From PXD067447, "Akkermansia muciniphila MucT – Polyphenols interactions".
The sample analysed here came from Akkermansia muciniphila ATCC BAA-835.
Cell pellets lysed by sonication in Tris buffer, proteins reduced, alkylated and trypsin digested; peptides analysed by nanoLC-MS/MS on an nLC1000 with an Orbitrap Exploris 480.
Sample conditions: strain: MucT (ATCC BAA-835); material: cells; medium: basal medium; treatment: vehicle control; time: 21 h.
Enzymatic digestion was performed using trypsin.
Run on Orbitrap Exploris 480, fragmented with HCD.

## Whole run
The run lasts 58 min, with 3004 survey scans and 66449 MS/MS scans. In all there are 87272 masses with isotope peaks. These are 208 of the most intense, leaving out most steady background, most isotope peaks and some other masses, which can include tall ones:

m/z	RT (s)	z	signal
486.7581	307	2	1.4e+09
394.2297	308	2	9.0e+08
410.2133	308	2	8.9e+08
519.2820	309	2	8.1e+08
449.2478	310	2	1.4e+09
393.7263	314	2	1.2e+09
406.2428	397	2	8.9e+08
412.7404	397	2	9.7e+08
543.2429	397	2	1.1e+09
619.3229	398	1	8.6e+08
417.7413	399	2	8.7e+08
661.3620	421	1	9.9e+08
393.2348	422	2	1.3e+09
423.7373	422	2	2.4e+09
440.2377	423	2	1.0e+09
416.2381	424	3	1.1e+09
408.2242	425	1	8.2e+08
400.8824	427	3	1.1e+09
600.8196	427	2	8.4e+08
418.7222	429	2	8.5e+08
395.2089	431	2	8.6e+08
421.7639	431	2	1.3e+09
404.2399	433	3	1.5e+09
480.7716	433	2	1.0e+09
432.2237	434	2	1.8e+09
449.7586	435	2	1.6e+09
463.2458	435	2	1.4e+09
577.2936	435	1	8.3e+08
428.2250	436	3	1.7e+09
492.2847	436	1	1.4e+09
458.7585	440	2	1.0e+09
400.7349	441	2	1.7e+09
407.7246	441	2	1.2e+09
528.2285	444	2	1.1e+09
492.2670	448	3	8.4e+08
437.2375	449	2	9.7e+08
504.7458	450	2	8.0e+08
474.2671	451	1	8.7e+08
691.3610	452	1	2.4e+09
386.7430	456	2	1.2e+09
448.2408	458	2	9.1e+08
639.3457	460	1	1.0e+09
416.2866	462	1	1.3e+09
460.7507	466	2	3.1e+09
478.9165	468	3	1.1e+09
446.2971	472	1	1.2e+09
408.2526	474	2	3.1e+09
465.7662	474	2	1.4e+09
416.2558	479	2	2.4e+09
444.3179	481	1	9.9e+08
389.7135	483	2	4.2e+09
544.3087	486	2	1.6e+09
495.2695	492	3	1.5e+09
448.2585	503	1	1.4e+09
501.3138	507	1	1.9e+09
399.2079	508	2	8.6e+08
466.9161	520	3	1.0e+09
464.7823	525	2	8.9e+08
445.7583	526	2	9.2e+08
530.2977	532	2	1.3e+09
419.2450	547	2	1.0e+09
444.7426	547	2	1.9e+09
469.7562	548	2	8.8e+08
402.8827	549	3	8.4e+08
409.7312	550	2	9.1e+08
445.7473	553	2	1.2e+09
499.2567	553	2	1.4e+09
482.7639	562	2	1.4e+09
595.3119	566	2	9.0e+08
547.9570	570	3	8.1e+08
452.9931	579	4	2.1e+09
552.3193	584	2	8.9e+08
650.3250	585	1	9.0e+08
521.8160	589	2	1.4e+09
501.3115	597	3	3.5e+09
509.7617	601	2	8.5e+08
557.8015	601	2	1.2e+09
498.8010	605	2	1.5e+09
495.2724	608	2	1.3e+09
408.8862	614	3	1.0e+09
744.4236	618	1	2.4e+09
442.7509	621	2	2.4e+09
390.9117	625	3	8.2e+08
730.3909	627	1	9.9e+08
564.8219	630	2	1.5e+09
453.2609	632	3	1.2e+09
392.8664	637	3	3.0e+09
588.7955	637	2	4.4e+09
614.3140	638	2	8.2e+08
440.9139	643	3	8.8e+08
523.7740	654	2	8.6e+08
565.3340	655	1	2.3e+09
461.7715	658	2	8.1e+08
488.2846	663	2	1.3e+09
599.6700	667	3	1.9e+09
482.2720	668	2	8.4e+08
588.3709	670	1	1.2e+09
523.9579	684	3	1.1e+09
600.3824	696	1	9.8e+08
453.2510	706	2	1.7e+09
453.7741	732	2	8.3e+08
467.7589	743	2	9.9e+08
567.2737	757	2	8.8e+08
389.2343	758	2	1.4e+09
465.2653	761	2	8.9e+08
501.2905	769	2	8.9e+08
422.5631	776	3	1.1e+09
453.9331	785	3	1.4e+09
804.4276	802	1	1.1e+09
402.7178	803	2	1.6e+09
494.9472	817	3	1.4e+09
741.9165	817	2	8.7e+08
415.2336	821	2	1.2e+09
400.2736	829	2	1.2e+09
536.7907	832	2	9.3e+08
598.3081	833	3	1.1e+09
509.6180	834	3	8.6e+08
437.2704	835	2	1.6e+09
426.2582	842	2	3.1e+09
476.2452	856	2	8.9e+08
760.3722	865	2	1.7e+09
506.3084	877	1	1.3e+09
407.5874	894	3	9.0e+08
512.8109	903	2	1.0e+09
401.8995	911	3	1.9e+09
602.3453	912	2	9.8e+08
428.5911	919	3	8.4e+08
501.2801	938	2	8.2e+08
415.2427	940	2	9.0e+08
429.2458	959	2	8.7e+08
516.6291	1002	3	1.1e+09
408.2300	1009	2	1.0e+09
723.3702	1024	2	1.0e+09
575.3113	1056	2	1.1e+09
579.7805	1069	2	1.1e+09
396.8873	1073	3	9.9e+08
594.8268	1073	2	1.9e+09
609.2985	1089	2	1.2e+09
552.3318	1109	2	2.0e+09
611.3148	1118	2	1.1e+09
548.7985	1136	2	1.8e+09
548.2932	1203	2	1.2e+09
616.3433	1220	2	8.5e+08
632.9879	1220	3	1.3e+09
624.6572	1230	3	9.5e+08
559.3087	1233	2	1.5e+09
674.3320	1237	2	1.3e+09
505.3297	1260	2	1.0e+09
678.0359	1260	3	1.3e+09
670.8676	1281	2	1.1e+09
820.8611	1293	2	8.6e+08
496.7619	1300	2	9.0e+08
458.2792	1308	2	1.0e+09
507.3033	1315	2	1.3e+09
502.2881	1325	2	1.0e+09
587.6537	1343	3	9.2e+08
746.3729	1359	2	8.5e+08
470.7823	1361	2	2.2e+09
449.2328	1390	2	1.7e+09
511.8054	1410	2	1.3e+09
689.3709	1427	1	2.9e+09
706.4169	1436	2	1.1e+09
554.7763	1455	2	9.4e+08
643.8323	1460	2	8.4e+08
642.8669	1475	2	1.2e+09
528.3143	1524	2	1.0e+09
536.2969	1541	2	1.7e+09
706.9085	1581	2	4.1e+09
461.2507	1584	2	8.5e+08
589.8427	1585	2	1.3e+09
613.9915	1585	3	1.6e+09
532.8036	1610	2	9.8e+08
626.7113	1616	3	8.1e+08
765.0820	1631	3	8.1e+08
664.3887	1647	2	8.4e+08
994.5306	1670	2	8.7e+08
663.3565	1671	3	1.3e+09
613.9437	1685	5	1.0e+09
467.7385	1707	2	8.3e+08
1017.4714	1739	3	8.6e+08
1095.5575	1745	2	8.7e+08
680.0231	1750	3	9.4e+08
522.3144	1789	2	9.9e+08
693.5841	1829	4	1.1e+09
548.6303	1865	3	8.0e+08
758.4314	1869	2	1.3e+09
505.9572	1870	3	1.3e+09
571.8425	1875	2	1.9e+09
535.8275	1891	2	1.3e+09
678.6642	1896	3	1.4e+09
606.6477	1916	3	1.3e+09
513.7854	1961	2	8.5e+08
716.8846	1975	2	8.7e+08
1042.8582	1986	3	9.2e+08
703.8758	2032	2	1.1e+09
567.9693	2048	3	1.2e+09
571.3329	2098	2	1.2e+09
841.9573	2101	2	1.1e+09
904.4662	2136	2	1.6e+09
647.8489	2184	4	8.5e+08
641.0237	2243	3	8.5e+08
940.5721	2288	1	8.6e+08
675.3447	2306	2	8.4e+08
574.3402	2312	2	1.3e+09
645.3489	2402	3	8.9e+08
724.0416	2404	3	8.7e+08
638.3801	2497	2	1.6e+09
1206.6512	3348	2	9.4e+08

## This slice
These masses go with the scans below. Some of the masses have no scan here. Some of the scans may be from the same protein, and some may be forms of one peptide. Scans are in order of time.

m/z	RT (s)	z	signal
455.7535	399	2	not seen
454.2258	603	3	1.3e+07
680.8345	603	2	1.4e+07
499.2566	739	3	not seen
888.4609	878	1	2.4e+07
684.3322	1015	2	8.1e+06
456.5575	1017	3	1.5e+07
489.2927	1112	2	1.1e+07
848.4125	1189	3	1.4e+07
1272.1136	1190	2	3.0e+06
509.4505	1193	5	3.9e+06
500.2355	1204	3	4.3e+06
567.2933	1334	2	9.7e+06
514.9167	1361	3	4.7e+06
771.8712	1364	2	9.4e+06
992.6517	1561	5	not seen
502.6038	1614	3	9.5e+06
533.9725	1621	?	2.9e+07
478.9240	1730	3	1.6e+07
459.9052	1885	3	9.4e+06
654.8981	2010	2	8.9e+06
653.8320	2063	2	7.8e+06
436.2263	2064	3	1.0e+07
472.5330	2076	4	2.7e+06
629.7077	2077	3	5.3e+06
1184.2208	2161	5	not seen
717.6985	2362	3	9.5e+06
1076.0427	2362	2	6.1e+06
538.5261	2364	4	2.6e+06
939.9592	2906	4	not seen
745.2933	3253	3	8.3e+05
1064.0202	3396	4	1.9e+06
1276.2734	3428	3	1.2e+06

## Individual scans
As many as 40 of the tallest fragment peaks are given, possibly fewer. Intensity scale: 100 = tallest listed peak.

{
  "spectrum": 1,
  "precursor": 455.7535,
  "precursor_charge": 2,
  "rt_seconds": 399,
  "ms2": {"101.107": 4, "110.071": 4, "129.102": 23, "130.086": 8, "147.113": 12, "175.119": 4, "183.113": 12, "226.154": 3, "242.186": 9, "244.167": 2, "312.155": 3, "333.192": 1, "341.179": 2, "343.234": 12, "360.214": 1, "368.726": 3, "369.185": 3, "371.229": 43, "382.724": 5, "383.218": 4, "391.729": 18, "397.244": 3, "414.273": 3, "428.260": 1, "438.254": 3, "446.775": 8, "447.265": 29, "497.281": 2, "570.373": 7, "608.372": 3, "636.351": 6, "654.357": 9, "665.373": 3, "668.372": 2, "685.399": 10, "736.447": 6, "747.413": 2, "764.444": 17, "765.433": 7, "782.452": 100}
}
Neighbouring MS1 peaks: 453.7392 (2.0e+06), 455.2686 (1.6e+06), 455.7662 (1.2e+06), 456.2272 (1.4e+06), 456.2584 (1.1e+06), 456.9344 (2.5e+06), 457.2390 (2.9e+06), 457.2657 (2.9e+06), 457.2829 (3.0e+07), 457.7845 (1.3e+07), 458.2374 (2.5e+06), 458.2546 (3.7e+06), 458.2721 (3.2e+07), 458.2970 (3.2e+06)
Peak identities: no ion series assigned
Leading candidate: no peptide assigned
Seems to contain ions of: KPDRPAVK [z=2] - y1 147.11, b2 226.15, b3 341.18, y4 414.27, b4 497.28, y5 570.37, b6 665.37, y6 685.40, b7 764.44, y7 782.45

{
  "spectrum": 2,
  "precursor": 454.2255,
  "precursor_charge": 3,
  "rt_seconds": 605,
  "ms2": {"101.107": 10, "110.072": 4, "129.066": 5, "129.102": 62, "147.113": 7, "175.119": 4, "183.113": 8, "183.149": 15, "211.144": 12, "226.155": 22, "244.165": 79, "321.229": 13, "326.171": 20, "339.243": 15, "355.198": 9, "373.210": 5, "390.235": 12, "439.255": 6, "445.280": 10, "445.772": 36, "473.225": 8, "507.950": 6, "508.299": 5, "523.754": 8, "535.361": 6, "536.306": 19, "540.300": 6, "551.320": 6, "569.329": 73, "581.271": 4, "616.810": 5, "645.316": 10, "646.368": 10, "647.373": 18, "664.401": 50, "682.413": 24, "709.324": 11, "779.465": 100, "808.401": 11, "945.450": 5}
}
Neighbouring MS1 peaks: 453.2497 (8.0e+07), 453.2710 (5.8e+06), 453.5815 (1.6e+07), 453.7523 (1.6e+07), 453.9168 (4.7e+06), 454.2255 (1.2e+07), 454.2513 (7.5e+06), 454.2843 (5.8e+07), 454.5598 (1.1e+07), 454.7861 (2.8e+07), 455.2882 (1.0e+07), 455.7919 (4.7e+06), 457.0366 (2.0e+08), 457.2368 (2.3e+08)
Peak identities: {"110.07": "imm. H", "129.07": "b2", "175.12": "y1", "473.23": "y7++", "523.75": "y8++", "581.27": "y4", "616.81": "y10++", "645.32": "y11++", "709.32": "y5", "808.40": "y6", "945.45": "y7"}
Leading candidate: AGSVTHVQENYR - good
From: Aldo/keto reductase (Amuc_1775, B2UMN7)
Another precursor seems to contribute: KPLPVEPK [z=2] - y1 147.11, b2 226.16, y2 244.17, b3 339.24, y3 373.21, b5 535.36, y5 569.33, b6 664.40, y6 682.41, y7 779.47

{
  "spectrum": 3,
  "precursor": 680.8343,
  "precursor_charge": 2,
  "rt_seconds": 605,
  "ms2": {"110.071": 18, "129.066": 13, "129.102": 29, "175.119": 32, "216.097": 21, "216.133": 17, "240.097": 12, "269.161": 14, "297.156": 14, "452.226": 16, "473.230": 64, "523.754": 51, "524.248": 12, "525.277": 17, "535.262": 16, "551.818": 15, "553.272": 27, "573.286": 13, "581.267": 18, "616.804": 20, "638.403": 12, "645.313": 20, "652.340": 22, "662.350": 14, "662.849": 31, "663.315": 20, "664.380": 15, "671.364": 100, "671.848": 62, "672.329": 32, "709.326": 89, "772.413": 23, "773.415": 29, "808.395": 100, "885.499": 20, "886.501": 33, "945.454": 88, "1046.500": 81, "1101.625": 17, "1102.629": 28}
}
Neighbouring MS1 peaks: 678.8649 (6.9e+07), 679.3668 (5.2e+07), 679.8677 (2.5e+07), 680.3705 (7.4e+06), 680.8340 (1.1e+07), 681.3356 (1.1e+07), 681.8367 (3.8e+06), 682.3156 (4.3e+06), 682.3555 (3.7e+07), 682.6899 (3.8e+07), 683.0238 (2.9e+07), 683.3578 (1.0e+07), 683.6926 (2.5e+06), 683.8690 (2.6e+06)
Same neutral mass as scan 2, in a different charge state and at about the same time. Shared peaks include that scan's y4, y5, y6, y7, y7++, y8++, y10++ and y11++.
Peak identities: {"110.07": "imm. H", "129.07": "b2", "175.12": "y1", "216.10": "b3", "297.16": "b4-H2O", "452.23": "y3", "473.23": "y7++", "523.75": "y8++", "525.28": "a6", "535.26": "b6-H2O", "553.27": "b6", "573.29": "y9++", "581.27": "y4", "616.80": "y10++", "645.31": "y11++", "652.34": "b7", "709.33": "y5", "808.40": "y6", "945.45": "y7", "1046.50": "y8"}
Leading candidate: AGSVTHVQENYR - firm
From: Aldo/keto reductase (Amuc_1775, B2UMN7)

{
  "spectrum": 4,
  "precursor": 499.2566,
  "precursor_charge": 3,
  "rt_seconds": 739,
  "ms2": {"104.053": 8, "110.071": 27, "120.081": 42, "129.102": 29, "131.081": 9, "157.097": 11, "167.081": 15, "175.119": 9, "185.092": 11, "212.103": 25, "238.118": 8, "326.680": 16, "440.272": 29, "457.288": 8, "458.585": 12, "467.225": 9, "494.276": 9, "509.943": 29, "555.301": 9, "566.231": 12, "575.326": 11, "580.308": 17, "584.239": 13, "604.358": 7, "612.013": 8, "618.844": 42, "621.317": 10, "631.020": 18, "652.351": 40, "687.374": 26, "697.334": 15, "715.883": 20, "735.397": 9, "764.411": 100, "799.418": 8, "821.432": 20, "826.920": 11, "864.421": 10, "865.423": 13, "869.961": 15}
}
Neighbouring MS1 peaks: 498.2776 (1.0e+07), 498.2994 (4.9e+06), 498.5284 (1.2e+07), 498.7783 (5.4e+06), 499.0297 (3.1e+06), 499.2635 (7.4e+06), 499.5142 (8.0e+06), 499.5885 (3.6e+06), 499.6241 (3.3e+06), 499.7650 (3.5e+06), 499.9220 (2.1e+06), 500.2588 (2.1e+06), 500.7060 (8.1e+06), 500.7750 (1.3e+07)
Peak identities: {"104.05": "imm. M", "110.07": "imm. H", "120.08": "imm. F", "129.10": "y1-H2O", "326.68": "y5++", "440.27": "y3", "555.30": "y4", "566.23": "b5-H2O", "652.35": "y5", "697.33": "b6", "799.42": "y6"}
Leading candidate: MEHSVIFPDHRK - good
From: Aldo/keto reductase (Amuc_1775, B2UMN7)

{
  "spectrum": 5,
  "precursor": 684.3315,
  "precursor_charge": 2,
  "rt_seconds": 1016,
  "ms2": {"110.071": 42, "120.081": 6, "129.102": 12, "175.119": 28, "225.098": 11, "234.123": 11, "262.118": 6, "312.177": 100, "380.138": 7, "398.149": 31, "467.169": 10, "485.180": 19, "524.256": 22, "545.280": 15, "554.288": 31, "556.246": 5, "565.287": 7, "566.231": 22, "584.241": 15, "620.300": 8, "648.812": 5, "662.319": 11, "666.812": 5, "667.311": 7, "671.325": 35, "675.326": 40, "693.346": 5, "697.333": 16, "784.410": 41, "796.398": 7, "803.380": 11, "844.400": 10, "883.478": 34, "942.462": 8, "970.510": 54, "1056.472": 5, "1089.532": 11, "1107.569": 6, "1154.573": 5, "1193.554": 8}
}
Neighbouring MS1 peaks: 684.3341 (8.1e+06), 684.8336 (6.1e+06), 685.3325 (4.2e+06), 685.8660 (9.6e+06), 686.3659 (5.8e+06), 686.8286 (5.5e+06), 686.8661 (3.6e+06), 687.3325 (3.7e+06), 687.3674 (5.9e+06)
Compared with scan 4, this peptide measures about 128.10 Da lighter. The peaks in common include scan 4's b6. Shifted by that mass: scan 4's y3 to 312.18 (y2 here), y5 to 524.26 (y4 here), y6 to 671.33 (y5 here).
Peak identities: {"110.07": "imm. H", "120.08": "imm. F", "175.12": "y1", "225.10": "internal HS", "312.18": "y2", "380.14": "b3-H2O", "398.15": "b3", "467.17": "b4-H2O", "485.18": "b4", "524.26": "y4", "545.28": "y9-H2O++", "554.29": "y9++", "671.33": "y5", "675.33": "precursor-H2O++", "697.33": "b6", "784.41": "y6", "844.40": "b7", "883.48": "y7", "970.51": "y8", "1056.47": "b9", "1107.57": "y9"}
Leading candidate: MEHSVIFPDHR - firm
From: Aldo/keto reductase (Amuc_1775, B2UMN7)

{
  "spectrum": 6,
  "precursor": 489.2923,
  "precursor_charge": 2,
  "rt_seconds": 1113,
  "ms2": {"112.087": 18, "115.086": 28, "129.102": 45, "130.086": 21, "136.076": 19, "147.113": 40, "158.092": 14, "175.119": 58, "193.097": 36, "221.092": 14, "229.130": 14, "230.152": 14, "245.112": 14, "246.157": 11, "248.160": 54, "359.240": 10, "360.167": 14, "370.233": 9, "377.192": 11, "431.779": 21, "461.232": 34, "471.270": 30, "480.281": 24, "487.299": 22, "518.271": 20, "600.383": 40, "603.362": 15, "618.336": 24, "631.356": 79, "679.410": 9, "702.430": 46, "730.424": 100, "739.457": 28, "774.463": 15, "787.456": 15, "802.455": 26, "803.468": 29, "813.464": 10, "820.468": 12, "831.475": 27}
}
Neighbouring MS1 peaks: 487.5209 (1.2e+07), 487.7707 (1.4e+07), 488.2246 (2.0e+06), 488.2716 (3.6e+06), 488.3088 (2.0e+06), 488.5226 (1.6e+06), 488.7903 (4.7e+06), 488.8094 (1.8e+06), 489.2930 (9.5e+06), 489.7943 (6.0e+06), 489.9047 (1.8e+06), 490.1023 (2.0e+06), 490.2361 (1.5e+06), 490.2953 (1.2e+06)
Peak identities: {"112.09": "imm. R-NH3", "129.10": "y1-H2O", "130.09": "y1-NH3", "147.11": "y1", "230.15": "y2-H2O", "248.16": "y2", "431.78": "y7++", "518.27": "b4", "603.36": "a5", "631.36": "b5", "702.43": "a6", "730.42": "b6", "813.46": "b7-H2O", "831.48": "b7"}
Leading candidate: DRVFLVTK - firm
From: Aldo/keto reductase (Amuc_1775, B2UMN7)

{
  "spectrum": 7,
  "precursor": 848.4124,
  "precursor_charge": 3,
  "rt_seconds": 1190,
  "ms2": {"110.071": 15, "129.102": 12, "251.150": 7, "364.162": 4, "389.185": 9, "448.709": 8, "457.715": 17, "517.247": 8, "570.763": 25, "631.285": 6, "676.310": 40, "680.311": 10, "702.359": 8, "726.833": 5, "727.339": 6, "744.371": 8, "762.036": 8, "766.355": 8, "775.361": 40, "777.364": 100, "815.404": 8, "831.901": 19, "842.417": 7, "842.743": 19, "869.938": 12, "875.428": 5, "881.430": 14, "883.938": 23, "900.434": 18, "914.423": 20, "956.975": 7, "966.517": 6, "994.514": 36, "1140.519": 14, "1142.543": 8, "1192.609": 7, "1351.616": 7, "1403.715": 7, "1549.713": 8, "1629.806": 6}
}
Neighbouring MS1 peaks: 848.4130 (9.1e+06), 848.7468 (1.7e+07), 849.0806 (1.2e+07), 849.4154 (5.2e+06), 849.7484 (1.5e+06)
Peak identities: {"110.07": "imm. H", "251.15": "internal IH", "364.16": "internal PEH", "389.19": "y8++", "457.72": "y9++", "517.25": "y6", "570.76": "y11++", "631.29": "b5", "676.31": "y13++", "680.31": "y7", "702.36": "b12++", "726.83": "y14++", "727.34": "b6-NH3", "744.37": "b6", "762.04": "y21+++", "766.36": "y15-H2O++", "775.36": "y15++", "777.36": "y8", "815.40": "b14++", "831.90": "y16++", "842.74": "precursor-NH3+++", "875.43": "b15-NH3++", "881.43": "b7", "883.94": "b15++", "900.43": "y17++", "914.42": "y9", "956.98": "y18++", "966.52": "a8", "994.51": "b8", "1140.52": "y11", "1142.54": "y21++", "1192.61": "b10", "1351.62": "y13", "1403.72": "b12", "1549.71": "y15", "1629.81": "b14"}
Leading candidate: MKNQEIHLPTPNPEHPYGGGNGR - firm
From: Uncharacterized protein (Amuc_1219, B2URF9)

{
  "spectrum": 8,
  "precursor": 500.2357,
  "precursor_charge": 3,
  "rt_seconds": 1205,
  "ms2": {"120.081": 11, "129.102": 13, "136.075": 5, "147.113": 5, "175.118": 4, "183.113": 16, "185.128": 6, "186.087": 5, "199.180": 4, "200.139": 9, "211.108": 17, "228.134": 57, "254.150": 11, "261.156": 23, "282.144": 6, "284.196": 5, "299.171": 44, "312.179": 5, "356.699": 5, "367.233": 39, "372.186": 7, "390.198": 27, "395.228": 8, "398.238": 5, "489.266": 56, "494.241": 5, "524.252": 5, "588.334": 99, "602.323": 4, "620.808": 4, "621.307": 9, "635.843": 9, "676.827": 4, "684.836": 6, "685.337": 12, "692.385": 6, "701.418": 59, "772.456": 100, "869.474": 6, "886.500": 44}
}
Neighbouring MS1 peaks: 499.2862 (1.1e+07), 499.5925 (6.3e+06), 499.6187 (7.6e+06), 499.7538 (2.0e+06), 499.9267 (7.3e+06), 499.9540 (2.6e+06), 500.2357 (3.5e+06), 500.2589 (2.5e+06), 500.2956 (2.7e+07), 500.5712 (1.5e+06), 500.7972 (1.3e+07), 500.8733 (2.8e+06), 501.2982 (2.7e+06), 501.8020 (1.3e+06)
Compared with scan 5, the neutral mass is about 131.04 Da heavier. Shared peaks include scan 5's y1, y2 and y4.
Peak identities: {"120.08": "imm. F", "175.12": "y1", "312.18": "y2", "494.24": "precursor-H2O+++", "524.25": "y4"}
Leading candidate: MMEHSVIFPDHR - good
From: Aldo/keto reductase (Amuc_1775, B2UMN7)

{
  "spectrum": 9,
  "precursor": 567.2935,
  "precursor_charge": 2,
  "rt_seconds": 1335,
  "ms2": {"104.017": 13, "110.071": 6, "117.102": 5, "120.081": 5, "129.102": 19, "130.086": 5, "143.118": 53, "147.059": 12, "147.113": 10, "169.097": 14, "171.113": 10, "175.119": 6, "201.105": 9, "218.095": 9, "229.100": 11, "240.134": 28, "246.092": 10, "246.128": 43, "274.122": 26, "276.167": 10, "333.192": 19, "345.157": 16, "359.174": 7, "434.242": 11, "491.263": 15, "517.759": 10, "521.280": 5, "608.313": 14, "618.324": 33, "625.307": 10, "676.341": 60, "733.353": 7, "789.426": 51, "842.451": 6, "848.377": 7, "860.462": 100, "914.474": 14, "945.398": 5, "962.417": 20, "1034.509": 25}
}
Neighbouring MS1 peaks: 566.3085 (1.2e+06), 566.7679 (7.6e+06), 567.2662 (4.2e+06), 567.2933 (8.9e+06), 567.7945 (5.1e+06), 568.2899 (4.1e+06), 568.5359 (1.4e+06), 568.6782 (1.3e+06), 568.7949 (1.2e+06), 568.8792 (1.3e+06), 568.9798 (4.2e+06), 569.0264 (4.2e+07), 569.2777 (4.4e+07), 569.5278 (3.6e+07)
Peak identities: {"129.10": "y1-H2O", "130.09": "y1-NH3", "143.12": "internal LG-CO", "147.11": "y1", "171.11": "internal LG", "218.10": "internal C[+71.0371]A-CO", "246.09": "internal C[+71.0371]A", "246.13": "a2", "274.12": "b2", "333.19": "y2", "345.16": "b3", "359.17": "internal C[+71.0371]AL", "434.24": "y3", "491.26": "y4", "517.76": "y9++", "625.31": "b6-H2O", "676.34": "y6", "789.43": "y7", "842.45": "y8-H2O", "860.46": "y8", "1034.51": "y9"}
Leading candidate: VC[+71.0371]ALGQGTWK - good
From: Aldo/keto reductase (Amuc_1775, B2UMN7)

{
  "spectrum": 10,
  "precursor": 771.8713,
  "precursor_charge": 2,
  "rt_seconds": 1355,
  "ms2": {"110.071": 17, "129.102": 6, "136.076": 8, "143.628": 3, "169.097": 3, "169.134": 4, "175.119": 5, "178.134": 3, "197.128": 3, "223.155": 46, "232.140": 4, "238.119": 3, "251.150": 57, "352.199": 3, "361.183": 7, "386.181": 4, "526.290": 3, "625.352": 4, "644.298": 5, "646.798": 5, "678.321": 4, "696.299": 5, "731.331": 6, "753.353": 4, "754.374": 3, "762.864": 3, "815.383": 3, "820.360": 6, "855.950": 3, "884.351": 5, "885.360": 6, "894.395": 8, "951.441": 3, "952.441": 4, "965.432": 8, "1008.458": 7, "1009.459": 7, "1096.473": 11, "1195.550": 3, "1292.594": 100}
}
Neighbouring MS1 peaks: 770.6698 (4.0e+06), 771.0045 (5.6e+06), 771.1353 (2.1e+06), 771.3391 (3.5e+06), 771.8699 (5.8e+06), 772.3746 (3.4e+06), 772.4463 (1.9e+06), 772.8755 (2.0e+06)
Peak identities: {"110.07": "imm. H", "136.08": "imm. Y", "169.10": "internal PA", "169.13": "internal PV-CO", "175.12": "y1", "197.13": "internal PV", "223.16": "a2", "232.14": "y2", "251.15": "b2", "361.18": "y3", "644.30": "y6", "646.80": "y12++", "731.33": "y7", "762.86": "precursor-H2O++", "894.40": "y8", "965.43": "y9", "1096.47": "y10", "1195.55": "y11", "1292.59": "y12"}
Leading candidate: HLPVMAYSPADEGR - tentative; else HIPVMAYSPADEGR - tentative
These differ only by I and L, which have the same mass.
From: Aldo/keto reductase (Amuc_1775, B2UMN7)
Another precursor seems to contribute: TLHPDNMAAGPASYGMTDTM[+15.9949]GR [z=3] - b3 352.20, b6 678.32, y6 696.30, b9 951.44, b10 1008.46

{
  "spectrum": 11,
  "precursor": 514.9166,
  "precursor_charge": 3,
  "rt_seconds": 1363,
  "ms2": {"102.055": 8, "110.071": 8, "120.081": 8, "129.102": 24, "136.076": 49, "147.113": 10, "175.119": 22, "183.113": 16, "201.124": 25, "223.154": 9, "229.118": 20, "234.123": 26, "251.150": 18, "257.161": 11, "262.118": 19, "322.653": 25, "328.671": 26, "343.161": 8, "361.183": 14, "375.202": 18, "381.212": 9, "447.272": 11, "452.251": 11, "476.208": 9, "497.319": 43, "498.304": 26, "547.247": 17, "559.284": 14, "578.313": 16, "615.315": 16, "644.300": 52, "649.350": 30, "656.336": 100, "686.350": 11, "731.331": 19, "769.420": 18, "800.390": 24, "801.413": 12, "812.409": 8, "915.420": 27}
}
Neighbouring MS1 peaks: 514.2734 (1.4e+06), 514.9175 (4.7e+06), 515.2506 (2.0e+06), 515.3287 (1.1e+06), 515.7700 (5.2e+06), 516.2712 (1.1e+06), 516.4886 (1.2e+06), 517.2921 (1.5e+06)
Peak identities: {"102.06": "imm. E", "110.07": "imm. H", "136.08": "imm. Y", "175.12": "y1", "223.15": "a2", "251.15": "b2", "322.65": "y6++", "361.18": "y3", "447.27": "b4", "476.21": "y4", "547.25": "y5", "578.31": "b5", "644.30": "y6", "649.35": "b6", "731.33": "y7", "812.41": "b7"}
Leading candidate: HLPVMAYSPADEGR - tentative; else HIPVMAYSPADEGR - tentative
These differ only by I and L, which have the same mass.
From: Aldo/keto reductase (Amuc_1775, B2UMN7)
Another precursor seems to contribute: NFLPPESAR [z=2] - b2 262.12, b3 375.20, y5 559.28, y6 656.34, y7 769.42

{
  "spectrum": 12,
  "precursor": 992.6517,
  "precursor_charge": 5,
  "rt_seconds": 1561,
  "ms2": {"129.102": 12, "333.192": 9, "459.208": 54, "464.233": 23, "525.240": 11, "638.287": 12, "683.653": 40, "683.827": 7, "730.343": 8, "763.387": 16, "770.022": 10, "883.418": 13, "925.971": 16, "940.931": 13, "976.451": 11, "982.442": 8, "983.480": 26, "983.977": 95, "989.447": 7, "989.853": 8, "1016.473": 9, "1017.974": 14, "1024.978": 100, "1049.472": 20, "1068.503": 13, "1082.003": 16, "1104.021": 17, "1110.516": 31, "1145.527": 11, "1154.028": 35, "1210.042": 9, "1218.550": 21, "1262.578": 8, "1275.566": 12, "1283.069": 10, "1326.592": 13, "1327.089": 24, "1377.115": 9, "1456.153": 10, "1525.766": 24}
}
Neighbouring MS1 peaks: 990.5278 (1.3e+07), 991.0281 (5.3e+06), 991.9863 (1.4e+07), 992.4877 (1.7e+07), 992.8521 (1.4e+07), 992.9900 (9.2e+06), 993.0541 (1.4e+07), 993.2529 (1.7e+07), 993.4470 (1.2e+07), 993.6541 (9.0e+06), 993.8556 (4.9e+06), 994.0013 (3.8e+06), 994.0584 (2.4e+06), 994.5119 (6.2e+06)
Peak identities: no ion series assigned
Leading candidate: none found

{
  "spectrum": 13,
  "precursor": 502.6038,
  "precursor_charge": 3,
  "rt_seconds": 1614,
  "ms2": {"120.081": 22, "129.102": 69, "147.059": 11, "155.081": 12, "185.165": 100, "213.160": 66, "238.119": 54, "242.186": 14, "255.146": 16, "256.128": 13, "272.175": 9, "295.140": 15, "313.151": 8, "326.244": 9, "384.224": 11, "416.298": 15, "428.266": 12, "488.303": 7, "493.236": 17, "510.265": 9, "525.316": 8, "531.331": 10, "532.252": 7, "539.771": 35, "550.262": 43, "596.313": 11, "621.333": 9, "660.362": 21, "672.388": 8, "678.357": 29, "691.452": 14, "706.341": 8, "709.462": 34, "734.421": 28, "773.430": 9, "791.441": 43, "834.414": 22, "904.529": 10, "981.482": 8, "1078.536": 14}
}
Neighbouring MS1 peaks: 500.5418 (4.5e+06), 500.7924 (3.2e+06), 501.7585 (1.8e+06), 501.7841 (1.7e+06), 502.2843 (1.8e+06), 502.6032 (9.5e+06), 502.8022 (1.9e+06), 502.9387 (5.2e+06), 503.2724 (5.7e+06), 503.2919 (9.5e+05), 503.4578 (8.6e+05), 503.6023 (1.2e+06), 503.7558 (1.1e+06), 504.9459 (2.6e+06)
Peak identities: {"120.08": "imm. F", "129.10": "y1-H2O", "416.30": "y3", "428.27": "b3", "525.32": "b4", "531.33": "y4", "539.77": "y8++", "596.31": "y9++", "660.36": "y5", "672.39": "b5", "834.41": "y6", "981.48": "y7", "1078.54": "y8"}
Leading candidate: KWLPFC[+71.0371]EDLRK - tentative; else KWLPFC[+71.0371]EDIRK - speculative
These differ only by I and L, which have the same mass.
From: Uncharacterized protein (Amuc_1219, B2URF9)

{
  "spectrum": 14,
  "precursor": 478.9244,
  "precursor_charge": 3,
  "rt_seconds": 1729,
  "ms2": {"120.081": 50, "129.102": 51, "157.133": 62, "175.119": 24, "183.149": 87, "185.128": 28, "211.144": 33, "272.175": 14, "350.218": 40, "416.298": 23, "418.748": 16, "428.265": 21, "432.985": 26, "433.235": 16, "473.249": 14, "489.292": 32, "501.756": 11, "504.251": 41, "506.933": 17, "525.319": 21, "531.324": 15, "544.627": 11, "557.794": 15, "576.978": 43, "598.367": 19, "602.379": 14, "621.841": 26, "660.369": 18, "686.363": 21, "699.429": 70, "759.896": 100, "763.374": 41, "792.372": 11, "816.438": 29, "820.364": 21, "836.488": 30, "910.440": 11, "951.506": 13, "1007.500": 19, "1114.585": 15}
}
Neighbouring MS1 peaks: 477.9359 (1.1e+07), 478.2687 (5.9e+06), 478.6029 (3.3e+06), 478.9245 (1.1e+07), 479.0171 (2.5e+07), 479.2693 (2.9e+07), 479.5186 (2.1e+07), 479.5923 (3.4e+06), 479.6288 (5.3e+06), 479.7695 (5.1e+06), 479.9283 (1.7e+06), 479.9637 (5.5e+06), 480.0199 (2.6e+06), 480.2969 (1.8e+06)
Peak identities: {"120.08": "imm. F", "129.10": "y1-H2O", "416.30": "y3", "428.27": "b3", "473.25": "precursor-NH3+++", "504.25": "y8++", "525.32": "b4", "531.32": "y4", "660.37": "y5", "763.37": "y6", "910.44": "y7", "1007.50": "y8"}
Leading candidate: KWLPFCEDLRK - good; else KWLPFCEDIRK - speculative
These differ only by I and L, which have the same mass.
From: Uncharacterized protein (Amuc_1219, B2URF9)
Another precursor seems to contribute: LAPIFEKYDHPLWKR [z=4] - y1 175.12, b2 185.13, y3 489.29, y4 602.38, y5 699.43, y6 836.49, y8 1114.59

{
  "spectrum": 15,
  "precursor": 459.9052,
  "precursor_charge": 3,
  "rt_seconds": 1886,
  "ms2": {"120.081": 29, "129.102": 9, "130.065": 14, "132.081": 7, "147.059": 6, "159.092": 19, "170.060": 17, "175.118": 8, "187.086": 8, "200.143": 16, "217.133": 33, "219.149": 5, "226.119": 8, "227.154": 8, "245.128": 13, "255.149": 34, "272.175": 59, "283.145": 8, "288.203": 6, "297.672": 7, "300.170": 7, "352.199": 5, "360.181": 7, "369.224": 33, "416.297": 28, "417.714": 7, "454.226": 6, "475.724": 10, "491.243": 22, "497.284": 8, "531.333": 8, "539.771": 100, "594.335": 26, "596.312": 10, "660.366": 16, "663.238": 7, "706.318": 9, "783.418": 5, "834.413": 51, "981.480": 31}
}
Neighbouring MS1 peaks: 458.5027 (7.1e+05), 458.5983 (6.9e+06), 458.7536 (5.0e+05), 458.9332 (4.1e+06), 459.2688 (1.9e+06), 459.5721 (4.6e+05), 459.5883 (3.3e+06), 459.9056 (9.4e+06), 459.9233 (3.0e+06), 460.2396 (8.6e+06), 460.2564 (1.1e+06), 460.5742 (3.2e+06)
Peak identities: {"120.08": "imm. F", "129.10": "y1-H2O", "159.09": "imm. W", "217.13": "internal PF-CO", "245.13": "internal PF", "272.18": "a2", "300.17": "b2", "360.18": "y8+++", "369.22": "a3", "416.30": "y3", "417.71": "y6++", "454.23": "precursor-NH3+++", "491.24": "y7++", "539.77": "y8++", "596.31": "y9++", "660.37": "y5", "663.24": "internal PFC[+71.0371]ED", "834.41": "y6", "981.48": "y7"}
Leading candidate: WLPFC[+71.0371]EDLRK - tentative; else WLPFC[+71.0371]EDIRK - speculative
These differ only by I and L, which have the same mass.
From: Uncharacterized protein (Amuc_1219, B2URF9)

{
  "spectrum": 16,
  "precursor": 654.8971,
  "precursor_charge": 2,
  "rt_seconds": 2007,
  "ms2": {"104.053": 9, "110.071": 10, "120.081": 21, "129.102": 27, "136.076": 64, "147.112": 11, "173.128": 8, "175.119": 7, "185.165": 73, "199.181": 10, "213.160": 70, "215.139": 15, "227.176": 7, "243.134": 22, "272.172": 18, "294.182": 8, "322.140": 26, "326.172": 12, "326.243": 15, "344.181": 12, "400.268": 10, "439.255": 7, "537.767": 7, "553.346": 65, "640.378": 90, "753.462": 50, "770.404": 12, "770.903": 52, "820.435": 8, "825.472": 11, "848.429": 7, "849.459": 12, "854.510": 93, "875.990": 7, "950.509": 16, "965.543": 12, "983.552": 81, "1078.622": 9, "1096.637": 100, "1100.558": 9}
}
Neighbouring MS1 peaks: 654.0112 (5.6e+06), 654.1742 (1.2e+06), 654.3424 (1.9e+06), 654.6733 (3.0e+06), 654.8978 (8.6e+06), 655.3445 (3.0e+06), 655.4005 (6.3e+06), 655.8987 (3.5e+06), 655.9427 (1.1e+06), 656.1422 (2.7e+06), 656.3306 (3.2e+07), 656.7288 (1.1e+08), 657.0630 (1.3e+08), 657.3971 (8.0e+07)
Peak identities: {"175.12": "y1", "185.17": "a2", "199.18": "internal IL-CO", "213.16": "b2", "215.14": "internal TL", "227.18": "internal IL", "243.13": "internal LE", "272.17": "y2", "326.17": "internal LET-H2O", "326.24": "b3", "344.18": "internal LET", "553.35": "y5", "640.38": "y6", "753.46": "y7", "854.51": "y8", "965.54": "y9-H2O", "983.55": "y9", "1078.62": "y10-H2O", "1096.64": "y10"}
Leading candidate: VILETLSPLAPR - firm
From: Uncharacterized protein (Amuc_1219, B2URF9)

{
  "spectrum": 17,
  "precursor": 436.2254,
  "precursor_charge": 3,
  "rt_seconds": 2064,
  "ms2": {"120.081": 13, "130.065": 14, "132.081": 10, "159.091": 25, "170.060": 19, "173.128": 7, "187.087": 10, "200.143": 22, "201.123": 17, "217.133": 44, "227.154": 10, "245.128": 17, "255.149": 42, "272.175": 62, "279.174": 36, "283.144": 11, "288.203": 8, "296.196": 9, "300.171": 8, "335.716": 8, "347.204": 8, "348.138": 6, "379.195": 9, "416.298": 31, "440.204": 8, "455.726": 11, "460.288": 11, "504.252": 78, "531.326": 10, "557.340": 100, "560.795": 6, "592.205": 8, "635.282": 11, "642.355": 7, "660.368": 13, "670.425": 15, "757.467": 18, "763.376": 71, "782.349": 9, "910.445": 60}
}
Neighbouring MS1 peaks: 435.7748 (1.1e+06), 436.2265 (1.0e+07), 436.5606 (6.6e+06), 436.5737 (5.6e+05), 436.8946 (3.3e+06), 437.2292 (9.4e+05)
Compared with scan 14, the neutral mass is about 128.10 Da lighter. Shared peaks include that scan's y3, y4, y5, y6, y7 and y8++. Shifted by that mass: that scan's b3 to 300.17 (b2 here).
Peak identities: {"120.08": "imm. F", "159.09": "imm. W", "217.13": "internal PF-CO", "245.13": "internal PF", "272.18": "a2", "300.17": "b2", "348.14": "internal PFC", "416.30": "y3", "455.73": "y7++", "504.25": "y8++", "531.33": "y4", "560.80": "y9++", "592.21": "internal PFCED", "642.36": "y5-H2O", "660.37": "y5", "763.38": "y6", "910.45": "y7"}
Leading candidate: WLPFCEDLRK - good; else WLPFCEDIRK - speculative
These differ only by I and L, which have the same mass.
From: Uncharacterized protein (Amuc_1219, B2URF9)

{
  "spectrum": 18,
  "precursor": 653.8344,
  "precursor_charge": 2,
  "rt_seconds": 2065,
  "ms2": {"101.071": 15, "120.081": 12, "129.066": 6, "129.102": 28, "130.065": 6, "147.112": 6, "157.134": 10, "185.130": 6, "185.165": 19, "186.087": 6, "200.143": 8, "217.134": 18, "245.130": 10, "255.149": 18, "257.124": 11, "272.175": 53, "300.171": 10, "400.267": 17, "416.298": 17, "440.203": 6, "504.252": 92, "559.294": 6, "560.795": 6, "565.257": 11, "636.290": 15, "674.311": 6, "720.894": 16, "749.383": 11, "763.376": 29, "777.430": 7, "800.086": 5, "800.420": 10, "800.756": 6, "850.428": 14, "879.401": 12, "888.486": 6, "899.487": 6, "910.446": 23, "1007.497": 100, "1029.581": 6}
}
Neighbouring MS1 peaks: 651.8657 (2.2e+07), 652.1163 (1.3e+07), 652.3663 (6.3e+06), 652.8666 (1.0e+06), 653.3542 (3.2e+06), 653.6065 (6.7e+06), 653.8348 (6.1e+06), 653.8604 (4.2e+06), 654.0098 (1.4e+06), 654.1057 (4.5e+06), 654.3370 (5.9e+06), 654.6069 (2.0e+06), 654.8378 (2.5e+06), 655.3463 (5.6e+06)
Same neutral mass as scan 17, in a different charge state and at about the same time. The peaks in common include scan 17's b2, y3, y6, y7, y8++ and y9++.
Peak identities: {"120.08": "imm. F", "129.10": "y1-H2O", "147.11": "y1", "217.13": "internal PF-CO", "245.13": "internal PF", "272.18": "a2", "300.17": "b2", "416.30": "y3", "504.25": "y8++", "560.80": "y9++", "763.38": "y6", "910.45": "y7", "1007.50": "y8"}
Leading candidate: WLPFCEDLRK - good; else WLPFCEDIRK - speculative
These differ only by I and L, which have the same mass.
From: Uncharacterized protein (Amuc_1219, B2URF9)

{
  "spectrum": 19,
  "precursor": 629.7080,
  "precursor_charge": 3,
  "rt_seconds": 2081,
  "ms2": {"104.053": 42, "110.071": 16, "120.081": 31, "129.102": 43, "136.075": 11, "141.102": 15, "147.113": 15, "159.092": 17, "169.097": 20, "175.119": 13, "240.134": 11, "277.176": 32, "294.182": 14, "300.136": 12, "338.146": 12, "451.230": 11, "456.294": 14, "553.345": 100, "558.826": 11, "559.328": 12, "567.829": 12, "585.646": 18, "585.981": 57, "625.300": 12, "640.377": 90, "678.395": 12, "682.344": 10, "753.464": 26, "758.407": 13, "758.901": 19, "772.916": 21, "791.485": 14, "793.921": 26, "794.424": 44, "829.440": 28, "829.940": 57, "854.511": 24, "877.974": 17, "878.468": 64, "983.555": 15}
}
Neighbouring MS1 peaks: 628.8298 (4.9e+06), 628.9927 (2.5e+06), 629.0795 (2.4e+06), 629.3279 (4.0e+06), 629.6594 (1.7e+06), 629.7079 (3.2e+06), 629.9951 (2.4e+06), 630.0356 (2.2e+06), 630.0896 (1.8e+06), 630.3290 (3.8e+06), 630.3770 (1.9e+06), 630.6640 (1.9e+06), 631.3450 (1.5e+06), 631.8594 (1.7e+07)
Against scan 16, the neutral mass is about 578.32 Da heavier. Recurring here: that scan's y1, y5, y6, y7, y8 and y9. Moved by the same mass: scan 16's b2 to 791.49 (b7 here).
Peak identities: {"110.07": "imm. H", "175.12": "y1", "277.18": "y5++", "338.15": "b3", "451.23": "b4", "456.29": "y4", "553.35": "y5", "558.83": "b10-H2O++", "559.33": "b10-H2O++ M+1", "567.83": "b10++", "640.38": "y6", "678.40": "b6", "753.46": "y7", "791.49": "b7", "854.51": "y8", "983.56": "y9"}
Leading candidate: AEHLKVILETLSPLAPR - firm
From: Uncharacterized protein (Amuc_1219, B2URF9)

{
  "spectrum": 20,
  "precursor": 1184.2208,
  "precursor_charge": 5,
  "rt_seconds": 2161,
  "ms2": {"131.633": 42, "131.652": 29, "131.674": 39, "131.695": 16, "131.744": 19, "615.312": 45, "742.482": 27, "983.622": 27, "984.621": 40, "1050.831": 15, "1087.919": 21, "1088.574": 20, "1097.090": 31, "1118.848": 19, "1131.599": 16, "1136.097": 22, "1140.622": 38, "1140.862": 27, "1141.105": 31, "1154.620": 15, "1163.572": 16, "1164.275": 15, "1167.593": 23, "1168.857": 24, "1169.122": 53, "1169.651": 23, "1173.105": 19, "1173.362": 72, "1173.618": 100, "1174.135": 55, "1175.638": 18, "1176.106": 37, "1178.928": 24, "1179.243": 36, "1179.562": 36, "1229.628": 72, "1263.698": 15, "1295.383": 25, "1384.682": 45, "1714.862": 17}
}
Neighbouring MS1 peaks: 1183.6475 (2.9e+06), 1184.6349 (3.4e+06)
Peak identities: no ion series assigned
Leading candidate: unidentified

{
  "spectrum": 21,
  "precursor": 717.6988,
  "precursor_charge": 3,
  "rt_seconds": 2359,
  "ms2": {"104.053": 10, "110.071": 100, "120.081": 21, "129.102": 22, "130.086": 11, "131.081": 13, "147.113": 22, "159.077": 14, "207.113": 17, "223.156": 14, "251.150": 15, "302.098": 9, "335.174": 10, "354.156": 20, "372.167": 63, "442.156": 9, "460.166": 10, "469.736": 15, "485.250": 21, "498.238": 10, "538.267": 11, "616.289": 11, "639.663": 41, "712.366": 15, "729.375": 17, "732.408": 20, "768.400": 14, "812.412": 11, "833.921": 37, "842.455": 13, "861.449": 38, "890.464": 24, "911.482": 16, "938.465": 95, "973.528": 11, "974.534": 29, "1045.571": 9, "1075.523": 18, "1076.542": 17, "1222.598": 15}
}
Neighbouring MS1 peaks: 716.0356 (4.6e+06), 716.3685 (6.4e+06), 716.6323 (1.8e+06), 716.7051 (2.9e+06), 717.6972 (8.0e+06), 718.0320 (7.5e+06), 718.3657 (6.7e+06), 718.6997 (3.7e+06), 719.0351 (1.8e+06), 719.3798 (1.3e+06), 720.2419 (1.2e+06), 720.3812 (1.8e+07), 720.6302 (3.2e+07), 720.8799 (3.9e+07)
Peak identities: {"104.05": "imm. M", "110.07": "imm. H", "120.08": "imm. F", "129.10": "y1-H2O", "130.09": "y1-NH3", "147.11": "y1", "207.11": "a2", "223.16": "internal HI-CO", "251.15": "internal HI", "335.17": "y3", "354.16": "b3-H2O", "372.17": "b3", "469.74": "y8++", "485.25": "b4", "498.24": "y4", "538.27": "y9++", "616.29": "b5", "639.66": "y16+++", "712.37": "y6", "729.38": "b6", "768.40": "y13++", "812.41": "b7-H2O", "833.92": "y14++", "890.46": "y15++", "911.48": "b8-H2O", "938.47": "y8", "1075.52": "y9", "1222.60": "y10"}
Leading candidate: SFHIMLTVFHPETLYGMK - firm
From: Uncharacterized protein (Amuc_1219, B2URF9)

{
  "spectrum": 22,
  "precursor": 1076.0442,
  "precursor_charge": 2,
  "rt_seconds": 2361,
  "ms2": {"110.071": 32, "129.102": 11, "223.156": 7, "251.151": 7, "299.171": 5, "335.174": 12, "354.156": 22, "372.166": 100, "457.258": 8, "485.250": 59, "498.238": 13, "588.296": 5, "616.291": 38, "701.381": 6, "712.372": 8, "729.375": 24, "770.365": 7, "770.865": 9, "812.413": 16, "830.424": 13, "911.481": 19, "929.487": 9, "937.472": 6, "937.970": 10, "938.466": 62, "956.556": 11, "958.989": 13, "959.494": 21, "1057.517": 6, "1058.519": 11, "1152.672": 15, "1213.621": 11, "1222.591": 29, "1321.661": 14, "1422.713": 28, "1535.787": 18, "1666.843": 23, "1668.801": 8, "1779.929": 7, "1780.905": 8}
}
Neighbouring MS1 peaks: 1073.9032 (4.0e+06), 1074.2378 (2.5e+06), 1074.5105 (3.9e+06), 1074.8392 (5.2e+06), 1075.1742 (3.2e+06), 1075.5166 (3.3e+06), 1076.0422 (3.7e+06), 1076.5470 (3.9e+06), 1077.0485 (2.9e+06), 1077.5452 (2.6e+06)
Same neutral mass as scan 21, in a different charge state and at about the same time. The peaks in common include scan 21's b4, b5, b6, y3, y4, y6, y8 and y10.
Peak identities: {"110.07": "imm. H", "129.10": "y1-H2O", "223.16": "internal HI-CO", "251.15": "internal HI", "335.17": "y3", "354.16": "b3-H2O", "372.17": "b3", "457.26": "a4", "485.25": "b4", "498.24": "y4", "588.30": "a5", "616.29": "b5", "701.38": "a6", "712.37": "y6", "729.38": "b6", "812.41": "b7-H2O", "830.42": "b7", "911.48": "b8-H2O", "929.49": "b8", "937.47": "b16++", "937.97": "b16++ M+1", "938.47": "y8", "958.99": "y16++", "959.49": "y16++ M+1", "1057.52": "y9-H2O", "1213.62": "b10", "1222.59": "y10", "1321.66": "y11", "1422.71": "y12", "1535.79": "y13", "1666.84": "y14", "1779.93": "y15"}
Leading candidate: SFHIMLTVFHPETLYGMK - firm
From: Uncharacterized protein (Amuc_1219, B2URF9)

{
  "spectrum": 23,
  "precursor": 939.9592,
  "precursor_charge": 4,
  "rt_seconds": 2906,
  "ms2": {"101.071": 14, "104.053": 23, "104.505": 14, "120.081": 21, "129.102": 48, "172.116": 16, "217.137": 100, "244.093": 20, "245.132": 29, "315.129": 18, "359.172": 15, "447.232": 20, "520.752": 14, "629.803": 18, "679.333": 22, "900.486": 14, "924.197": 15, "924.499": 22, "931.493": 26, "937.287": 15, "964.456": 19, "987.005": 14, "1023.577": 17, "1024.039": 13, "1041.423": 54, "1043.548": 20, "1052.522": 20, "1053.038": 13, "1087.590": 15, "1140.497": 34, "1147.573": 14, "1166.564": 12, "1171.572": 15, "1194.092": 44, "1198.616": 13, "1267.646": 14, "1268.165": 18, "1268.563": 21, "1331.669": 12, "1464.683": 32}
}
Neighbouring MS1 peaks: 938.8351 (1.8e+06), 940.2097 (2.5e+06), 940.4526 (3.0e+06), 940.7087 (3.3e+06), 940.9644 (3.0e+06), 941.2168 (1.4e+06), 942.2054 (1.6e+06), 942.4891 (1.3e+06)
Peak identities: no ion series assigned
Leading candidate: no peptide assigned

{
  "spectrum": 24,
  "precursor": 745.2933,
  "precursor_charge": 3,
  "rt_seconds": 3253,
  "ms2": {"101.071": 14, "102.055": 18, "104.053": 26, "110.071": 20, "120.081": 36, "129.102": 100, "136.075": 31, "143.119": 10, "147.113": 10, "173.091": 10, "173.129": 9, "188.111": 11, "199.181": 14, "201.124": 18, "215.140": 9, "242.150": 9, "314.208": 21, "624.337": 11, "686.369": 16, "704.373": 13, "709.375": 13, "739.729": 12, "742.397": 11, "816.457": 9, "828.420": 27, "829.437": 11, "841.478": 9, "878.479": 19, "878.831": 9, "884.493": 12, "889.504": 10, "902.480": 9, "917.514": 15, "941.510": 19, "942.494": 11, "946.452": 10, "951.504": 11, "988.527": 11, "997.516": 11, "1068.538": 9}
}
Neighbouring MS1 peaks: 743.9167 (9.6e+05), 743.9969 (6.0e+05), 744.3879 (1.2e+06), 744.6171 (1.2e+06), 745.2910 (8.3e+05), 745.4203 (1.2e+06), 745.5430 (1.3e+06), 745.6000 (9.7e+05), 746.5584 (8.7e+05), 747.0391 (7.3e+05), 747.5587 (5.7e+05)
Peak identities: no ion series assigned
Leading candidate: unassigned

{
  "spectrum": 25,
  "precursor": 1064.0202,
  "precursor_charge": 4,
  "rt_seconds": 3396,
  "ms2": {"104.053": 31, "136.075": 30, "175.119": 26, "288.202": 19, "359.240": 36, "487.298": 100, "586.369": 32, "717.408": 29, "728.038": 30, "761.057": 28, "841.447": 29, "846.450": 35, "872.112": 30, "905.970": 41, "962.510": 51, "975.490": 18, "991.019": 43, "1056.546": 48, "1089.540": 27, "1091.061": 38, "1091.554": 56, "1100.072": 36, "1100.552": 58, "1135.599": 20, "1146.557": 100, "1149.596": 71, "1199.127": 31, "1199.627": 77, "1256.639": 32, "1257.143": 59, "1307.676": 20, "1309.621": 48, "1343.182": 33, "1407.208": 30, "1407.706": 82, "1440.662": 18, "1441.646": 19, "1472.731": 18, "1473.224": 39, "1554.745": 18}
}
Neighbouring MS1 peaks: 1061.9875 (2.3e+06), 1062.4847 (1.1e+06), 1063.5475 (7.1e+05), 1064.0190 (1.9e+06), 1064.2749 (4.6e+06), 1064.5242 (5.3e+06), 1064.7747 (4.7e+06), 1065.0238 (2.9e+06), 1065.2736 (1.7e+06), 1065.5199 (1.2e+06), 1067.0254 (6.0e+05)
Peak identities: {"104.05": "imm. M", "136.08": "imm. Y", "175.12": "y1", "288.20": "y2", "359.24": "y3", "487.30": "y5", "586.37": "y6", "717.41": "y7", "841.45": "b16++", "846.45": "y8", "905.97": "b17++", "962.51": "b18++", "975.49": "y9", "991.02": "b19++", "1056.55": "b20++", "1089.54": "y10", "1091.06": "b21-H2O++", "1091.55": "b21-NH3++", "1146.56": "y11", "1149.60": "b22++", "1199.13": "b23++", "1199.63": "b23++ M+1", "1256.64": "b24++", "1257.14": "b24++ M+1", "1309.62": "y12", "1407.21": "b27++", "1407.71": "b27++ M+1", "1440.66": "y13", "1472.73": "b28++", "1473.22": "b28++ M+1"}
Leading candidate: SALREADEIDALRAGIELGMSVVDTAEMYGNEEMVGAAIR - firm
From: Aldo/keto reductase (Amuc_1775, B2UMN7)

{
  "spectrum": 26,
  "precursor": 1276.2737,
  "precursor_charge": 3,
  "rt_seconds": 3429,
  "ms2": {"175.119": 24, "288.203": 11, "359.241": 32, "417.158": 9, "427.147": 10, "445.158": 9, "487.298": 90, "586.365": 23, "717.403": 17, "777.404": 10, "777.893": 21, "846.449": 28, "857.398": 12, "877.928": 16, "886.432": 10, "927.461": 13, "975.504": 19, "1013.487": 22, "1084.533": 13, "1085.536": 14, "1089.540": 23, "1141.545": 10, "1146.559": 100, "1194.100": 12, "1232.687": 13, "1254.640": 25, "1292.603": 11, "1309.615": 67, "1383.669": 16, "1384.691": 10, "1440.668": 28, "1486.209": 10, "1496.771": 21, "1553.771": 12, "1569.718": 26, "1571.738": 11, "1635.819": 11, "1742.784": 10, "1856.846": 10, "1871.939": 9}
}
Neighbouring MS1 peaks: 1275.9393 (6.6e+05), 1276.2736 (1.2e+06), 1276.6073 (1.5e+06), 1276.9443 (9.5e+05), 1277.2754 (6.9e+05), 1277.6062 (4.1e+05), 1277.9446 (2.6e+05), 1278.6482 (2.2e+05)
Peak identities: {"175.12": "y1", "288.20": "y2", "359.24": "y3", "427.15": "b4-H2O", "445.16": "b4", "487.30": "y5", "586.37": "y6", "717.40": "y7", "777.40": "b15++", "846.45": "y8", "857.40": "b8", "877.93": "b17-NH3++", "886.43": "b17++", "927.46": "b18-NH3++", "975.50": "y9", "1013.49": "b9", "1084.53": "b10", "1085.54": "b10 M+1", "1089.54": "y10", "1141.55": "b11", "1146.56": "y11", "1254.64": "b12", "1292.60": "y12-NH3", "1309.62": "y12", "1383.67": "b13", "1440.67": "y13", "1496.77": "b14", "1553.77": "b15", "1569.72": "y14", "1856.85": "y17"}
Leading candidate: EADEIDALRAGIELGMSVVDTAEMYGNEEMVGAAIR via the M+1 peak - firm
From: Aldo/keto reductase (Amuc_1775, B2UMN7)

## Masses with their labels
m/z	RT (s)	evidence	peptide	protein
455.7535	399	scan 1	unassigned	-
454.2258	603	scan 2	AGSVTHVQENYR	Aldo/keto reductase (B2UMN7)
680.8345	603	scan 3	AGSVTHVQENYR	Aldo/keto reductase (B2UMN7)
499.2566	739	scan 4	MEHSVIFPDHRK	Aldo/keto reductase (B2UMN7)
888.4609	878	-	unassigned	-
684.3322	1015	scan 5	MEHSVIFPDHR	Aldo/keto reductase (B2UMN7)
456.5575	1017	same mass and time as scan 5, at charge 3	MEHSVIFPDHR	Aldo/keto reductase (B2UMN7)
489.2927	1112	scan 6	DRVFLVTK	Aldo/keto reductase (B2UMN7)
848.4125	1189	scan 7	MKNQEIHLPTPNPEHPYGGGNGR	Uncharacterized protein (B2URF9)
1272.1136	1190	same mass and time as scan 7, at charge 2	MKNQEIHLPTPNPEHPYGGGNGR	Uncharacterized protein (B2URF9)
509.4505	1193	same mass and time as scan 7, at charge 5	MKNQEIHLPTPNPEHPYGGGNGR	Uncharacterized protein (B2URF9)
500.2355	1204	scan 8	MMEHSVIFPDHR	Aldo/keto reductase (B2UMN7)
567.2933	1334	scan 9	VC[+71.0371]ALGQGTWK	Aldo/keto reductase (B2UMN7)
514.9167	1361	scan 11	HLPVMAYSPADEGR (I or L uncertain)	Aldo/keto reductase (B2UMN7)
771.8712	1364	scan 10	HLPVMAYSPADEGR (I or L uncertain)	Aldo/keto reductase (B2UMN7)
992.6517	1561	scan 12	unassigned	-
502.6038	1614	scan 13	KWLPFC[+71.0371]EDLRK (I or L uncertain)	Uncharacterized protein (B2URF9)
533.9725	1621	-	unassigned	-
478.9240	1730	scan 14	KWLPFCEDLRK	Uncharacterized protein (B2URF9)
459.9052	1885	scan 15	WLPFC[+71.0371]EDLRK (I or L uncertain)	Uncharacterized protein (B2URF9)
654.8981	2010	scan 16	VILETLSPLAPR	Uncharacterized protein (B2URF9)
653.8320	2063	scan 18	WLPFCEDLRK	Uncharacterized protein (B2URF9)
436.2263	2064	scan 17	WLPFCEDLRK	Uncharacterized protein (B2URF9)
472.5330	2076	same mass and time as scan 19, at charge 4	AEHLKVILETLSPLAPR	Uncharacterized protein (B2URF9)
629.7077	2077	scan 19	AEHLKVILETLSPLAPR	Uncharacterized protein (B2URF9)
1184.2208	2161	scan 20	unassigned	-
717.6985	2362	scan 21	SFHIMLTVFHPETLYGMK	Uncharacterized protein (B2URF9)
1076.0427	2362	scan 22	SFHIMLTVFHPETLYGMK	Uncharacterized protein (B2URF9)
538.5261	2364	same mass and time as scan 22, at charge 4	SFHIMLTVFHPETLYGMK	Uncharacterized protein (B2URF9)
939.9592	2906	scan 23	unassigned	-
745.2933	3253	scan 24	unassigned	-
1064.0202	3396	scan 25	SALREADEIDALRAGIELGMSVVDTAEMYGNEEMVGAAIR	Aldo/keto reductase (B2UMN7)
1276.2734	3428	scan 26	EADEIDALRAGIELGMSVVDTAEMYGNEEMVGAAIR via the M+1 peak	Aldo/keto reductase (B2UMN7)

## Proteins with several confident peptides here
- Scans 2, 3, 4, 5, 6, 8, 9, 10, 11, 25 and 26: 9 peptides of Aldo/keto reductase (Amuc_1775, B2UMN7). These scans cover residues 1-23, 27-66, 70-77, 184-197 and 235-246 of its 276 residues.
- Scans 7, 13, 14, 15, 16, 17, 18, 19, 21 and 22: 6 peptides of Uncharacterized protein (Amuc_1219, B2URF9). These scans cover residues 1-23, 48-76 and 167-183 of its 187 residues.